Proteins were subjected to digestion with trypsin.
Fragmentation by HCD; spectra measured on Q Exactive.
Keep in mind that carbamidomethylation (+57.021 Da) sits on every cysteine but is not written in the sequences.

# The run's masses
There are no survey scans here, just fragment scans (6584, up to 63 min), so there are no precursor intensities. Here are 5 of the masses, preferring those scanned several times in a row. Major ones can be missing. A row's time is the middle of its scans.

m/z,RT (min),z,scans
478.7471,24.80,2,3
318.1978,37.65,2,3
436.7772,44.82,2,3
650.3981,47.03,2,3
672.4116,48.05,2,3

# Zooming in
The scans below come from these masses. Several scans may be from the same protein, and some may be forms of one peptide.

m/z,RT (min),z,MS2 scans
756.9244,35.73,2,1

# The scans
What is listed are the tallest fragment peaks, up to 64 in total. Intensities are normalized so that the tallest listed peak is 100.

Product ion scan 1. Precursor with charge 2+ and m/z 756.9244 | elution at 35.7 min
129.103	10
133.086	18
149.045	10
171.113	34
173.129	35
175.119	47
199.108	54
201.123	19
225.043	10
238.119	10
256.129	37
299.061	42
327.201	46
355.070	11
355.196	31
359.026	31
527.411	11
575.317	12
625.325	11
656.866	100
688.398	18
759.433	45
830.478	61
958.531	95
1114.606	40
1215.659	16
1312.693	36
Candidate: VTPASVQAAILTADR
Chance of being right: 0.99
Next best: none
Explained peaks:
129.103	10	unknown
133.086	18	unknown
149.045	10	unknown
171.113	34	internal TP-CO
173.129	35	a2+
175.119	47	y1+
199.108	54	internal TP
201.123	19	b2+
225.043	10	unknown
238.119	10	internal PAS-H2O
256.129	37	internal PAS
299.061	42	unknown
327.201	46	unknown
355.070	11	unknown
355.196	31	internal PASV
359.026	31	unknown
527.411	11	unknown
575.317	12	y5+
625.325	11	unknown
656.866	100	y13++
688.398	18	y6+
759.433	45	y7+
830.478	61	y8+
958.531	95	y9+
1114.606	40	unknown
1215.659	16	y12+
1312.693	36	unknown

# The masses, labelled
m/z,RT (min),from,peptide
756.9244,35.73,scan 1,VTPASVQAAILTADR